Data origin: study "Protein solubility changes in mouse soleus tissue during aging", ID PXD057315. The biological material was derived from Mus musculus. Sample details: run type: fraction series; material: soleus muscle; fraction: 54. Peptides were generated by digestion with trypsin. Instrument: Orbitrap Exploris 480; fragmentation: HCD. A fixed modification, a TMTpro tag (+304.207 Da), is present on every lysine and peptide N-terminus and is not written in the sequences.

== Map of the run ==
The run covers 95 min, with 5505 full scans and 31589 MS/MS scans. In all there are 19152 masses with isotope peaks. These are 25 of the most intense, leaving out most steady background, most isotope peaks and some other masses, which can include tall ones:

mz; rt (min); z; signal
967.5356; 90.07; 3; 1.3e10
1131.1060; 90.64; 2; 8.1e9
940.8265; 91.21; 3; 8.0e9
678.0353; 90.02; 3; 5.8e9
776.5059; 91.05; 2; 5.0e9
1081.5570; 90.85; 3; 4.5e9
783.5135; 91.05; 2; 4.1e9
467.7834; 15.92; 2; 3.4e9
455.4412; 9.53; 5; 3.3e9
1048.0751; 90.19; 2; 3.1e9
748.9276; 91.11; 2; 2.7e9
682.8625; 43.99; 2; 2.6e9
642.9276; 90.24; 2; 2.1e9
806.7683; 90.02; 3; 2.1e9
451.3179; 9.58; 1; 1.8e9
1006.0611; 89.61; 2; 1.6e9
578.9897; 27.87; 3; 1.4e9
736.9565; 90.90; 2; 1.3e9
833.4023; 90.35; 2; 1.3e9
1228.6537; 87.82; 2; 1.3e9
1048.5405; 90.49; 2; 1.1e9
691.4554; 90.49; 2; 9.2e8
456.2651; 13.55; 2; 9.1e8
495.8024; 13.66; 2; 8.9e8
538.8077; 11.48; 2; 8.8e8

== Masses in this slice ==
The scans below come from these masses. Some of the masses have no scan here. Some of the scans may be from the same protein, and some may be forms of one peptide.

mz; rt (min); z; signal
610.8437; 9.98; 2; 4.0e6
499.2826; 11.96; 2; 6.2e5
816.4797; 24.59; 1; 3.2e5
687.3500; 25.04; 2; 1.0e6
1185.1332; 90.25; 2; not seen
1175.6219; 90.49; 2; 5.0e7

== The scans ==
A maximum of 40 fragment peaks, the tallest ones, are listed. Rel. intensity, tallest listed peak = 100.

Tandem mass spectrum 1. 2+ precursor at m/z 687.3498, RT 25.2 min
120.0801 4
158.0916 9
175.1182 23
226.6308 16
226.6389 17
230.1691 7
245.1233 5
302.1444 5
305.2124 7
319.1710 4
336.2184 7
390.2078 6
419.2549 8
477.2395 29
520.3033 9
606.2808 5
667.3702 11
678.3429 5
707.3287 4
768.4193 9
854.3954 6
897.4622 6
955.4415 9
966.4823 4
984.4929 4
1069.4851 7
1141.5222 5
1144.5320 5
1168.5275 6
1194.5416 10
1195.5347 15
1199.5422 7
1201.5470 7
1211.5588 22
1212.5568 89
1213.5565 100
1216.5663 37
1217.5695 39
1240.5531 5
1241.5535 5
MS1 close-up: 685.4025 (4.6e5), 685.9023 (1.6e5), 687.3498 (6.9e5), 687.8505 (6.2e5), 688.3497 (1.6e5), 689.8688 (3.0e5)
Leading candidate: NTFTESAGSR [99%]
From: Collagen alpha-1(XII) chain (Col12a1, Q60847)
Fragment matches:
* 120.0801 = immonium F
* 158.0916 = y1-NH3
* 175.1182 = y1
* 245.1233 = y2-NH3
* 302.1444 = y3-NH3
* 305.2124 = cleaved tag
* 319.1710 = y3
* 390.2078 = y4
* 419.2549 = b1
* 477.2395 = y5
* 520.3033 = b2
* 606.2808 = y6
* 667.3702 = b3
* 678.3429 = parent-H2O^2+
* 707.3287 = y7
* 768.4193 = b4
* 854.3954 = y8
* 897.4622 = b5
* 955.4415 = y9
* 966.4823 = b6-H2O
* 984.4929 = b6

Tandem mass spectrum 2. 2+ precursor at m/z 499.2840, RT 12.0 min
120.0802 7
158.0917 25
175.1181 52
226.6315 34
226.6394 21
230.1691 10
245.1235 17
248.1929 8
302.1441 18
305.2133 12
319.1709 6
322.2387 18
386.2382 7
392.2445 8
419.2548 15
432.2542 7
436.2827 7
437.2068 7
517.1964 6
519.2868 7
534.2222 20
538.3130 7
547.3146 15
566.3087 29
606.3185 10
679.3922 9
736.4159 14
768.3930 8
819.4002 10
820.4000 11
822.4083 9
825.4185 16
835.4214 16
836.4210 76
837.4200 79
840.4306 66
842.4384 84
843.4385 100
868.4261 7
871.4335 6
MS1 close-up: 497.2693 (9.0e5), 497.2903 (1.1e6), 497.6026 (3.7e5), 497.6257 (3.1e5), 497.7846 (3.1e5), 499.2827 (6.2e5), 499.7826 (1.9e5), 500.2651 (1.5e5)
Leading candidate: SSSLGSR [99%]
From: Serine/threonine-protein kinase MRCK beta (Cdc42bpb, Q7TT50)
Fragment matches:
* 158.0917 = y1-NH3
* 175.1181 = y1
* 245.1235 = y2-NH3
* 302.1441 = y3-NH3
* 305.2133 = cleaved tag
* 319.1709 = y3
* 392.2445 = b1
* 432.2542 = y4
* 519.2868 = y5
* 538.3130 = a3
* 566.3087 = b3
* 606.3185 = y6
* 679.3922 = b4
* 736.4159 = b5

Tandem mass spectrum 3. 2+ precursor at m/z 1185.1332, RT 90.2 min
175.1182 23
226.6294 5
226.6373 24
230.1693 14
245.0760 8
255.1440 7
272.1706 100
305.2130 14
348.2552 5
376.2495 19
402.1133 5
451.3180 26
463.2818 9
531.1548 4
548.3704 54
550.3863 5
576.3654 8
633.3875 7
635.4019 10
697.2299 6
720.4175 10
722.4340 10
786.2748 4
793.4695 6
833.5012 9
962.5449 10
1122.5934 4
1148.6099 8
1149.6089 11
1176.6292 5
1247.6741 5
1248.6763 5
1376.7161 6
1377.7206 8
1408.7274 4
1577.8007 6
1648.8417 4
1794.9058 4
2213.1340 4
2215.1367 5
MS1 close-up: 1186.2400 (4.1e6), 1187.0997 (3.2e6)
Leading candidate: ASLGSLEGEVEAEASSPK [99%]
From: AHNAK nucleoprotein (Ahnak, E9Q616)
Fragment matches:
* 305.2130 = cleaved tag
* 348.2552 = a1
* 376.2495 = b1
* 451.3180 = y1
* 463.2818 = b2
* 548.3704 = y2
* 576.3654 = b3
* 633.3875 = b4
* 635.4019 = y3
* 720.4175 = b5
* 722.4340 = y4
* 793.4695 = y5
* 833.5012 = b6
* 962.5449 = b7
* 1122.5934 = y8
* 1148.6099 = b9
* 1149.6089 = b9 M+1
* 1176.6292 = parent-NH3^2+
* 1247.6741 = b10
* 1248.6763 = b10 M+1
* 1376.7161 = b11
* 1377.7206 = b11 M+1

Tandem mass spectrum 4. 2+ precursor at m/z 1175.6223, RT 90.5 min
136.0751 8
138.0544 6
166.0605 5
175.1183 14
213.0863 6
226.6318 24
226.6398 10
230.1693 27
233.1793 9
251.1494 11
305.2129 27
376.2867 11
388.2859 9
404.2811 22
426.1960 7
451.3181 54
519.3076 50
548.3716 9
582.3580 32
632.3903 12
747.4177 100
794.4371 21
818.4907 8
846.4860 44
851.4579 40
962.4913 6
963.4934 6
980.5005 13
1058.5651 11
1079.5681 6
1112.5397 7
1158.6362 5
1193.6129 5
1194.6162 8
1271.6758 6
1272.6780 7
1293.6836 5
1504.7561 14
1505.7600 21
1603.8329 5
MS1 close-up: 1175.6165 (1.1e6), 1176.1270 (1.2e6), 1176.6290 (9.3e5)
Leading candidate: VDIDVPDVNVEGPDMK [99%]
From: AHNAK nucleoprotein (Ahnak, E9Q616)
Fragment matches:
* 213.0863 = PD internal
* 305.2129 = cleaved tag
* 376.2867 = a1
* 404.2811 = b1
* 426.1960 = PDVN internal
* 451.3181 = y1
* 519.3076 = b2
* 582.3580 = y2
* 632.3903 = b3
* 747.4177 = b4
* 794.4371 = y4
* 818.4907 = a5
* 846.4860 = b5
* 851.4579 = y5
* 962.4913 = y6-H2O
* 963.4934 = y6-H2O M+1
* 980.5005 = y6
* 1058.5651 = b7
* 1079.5681 = y7
* 1193.6129 = y8
* 1271.6758 = b9
* 1272.6780 = b9 M+1
* 1504.7561 = y11
* 1505.7600 = y11 M+1
* 1603.8329 = y12

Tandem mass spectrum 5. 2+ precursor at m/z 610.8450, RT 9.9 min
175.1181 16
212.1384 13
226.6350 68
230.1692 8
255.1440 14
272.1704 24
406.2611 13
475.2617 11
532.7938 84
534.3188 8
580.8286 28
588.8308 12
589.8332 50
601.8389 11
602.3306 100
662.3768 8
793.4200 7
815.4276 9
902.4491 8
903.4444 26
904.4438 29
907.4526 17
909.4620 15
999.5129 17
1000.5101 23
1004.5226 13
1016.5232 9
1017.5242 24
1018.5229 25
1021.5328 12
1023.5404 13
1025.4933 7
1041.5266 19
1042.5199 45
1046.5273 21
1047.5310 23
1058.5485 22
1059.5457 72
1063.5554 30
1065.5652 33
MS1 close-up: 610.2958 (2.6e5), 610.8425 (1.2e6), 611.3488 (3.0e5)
Leading candidate: TQAGMRPR [99%]
From: Collagen alpha-1(XII) chain (Col12a1, Q60847)
Fragment matches:
* 175.1181 = y1
* 255.1440 = y2-NH3
* 272.1704 = y2
* 406.2611 = b1
* 475.2617 = b6^2+
* 534.3188 = b2
* 601.8389 = parent-H2O^2+
* 602.3306 = parent-NH3^2+
* 662.3768 = b4
* 793.4200 = b5
* 815.4276 = y7

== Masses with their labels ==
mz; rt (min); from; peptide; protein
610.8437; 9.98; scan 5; TQAGMRPR; Col12a1
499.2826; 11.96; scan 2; SSSLGSR; Cdc42bpb
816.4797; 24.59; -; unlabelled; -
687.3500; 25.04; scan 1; NTFTESAGSR; Col12a1
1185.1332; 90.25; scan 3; ASLGSLEGEVEAEASSPK; Ahnak
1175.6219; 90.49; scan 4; VDIDVPDVNVEGPDMK; Ahnak

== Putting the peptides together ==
- Scans 1 and 5: 2 peptides of Collagen alpha-1(XII) chain (Col12a1, Q60847). These scans cover residues 229-238 and 1292-1299 of its 3120 residues.
- Scans 3 and 4: 2 peptides of AHNAK nucleoprotein (Ahnak, E9Q616). These scans cover residues 4594-4609 and 5521-5538 of its 5656 residues.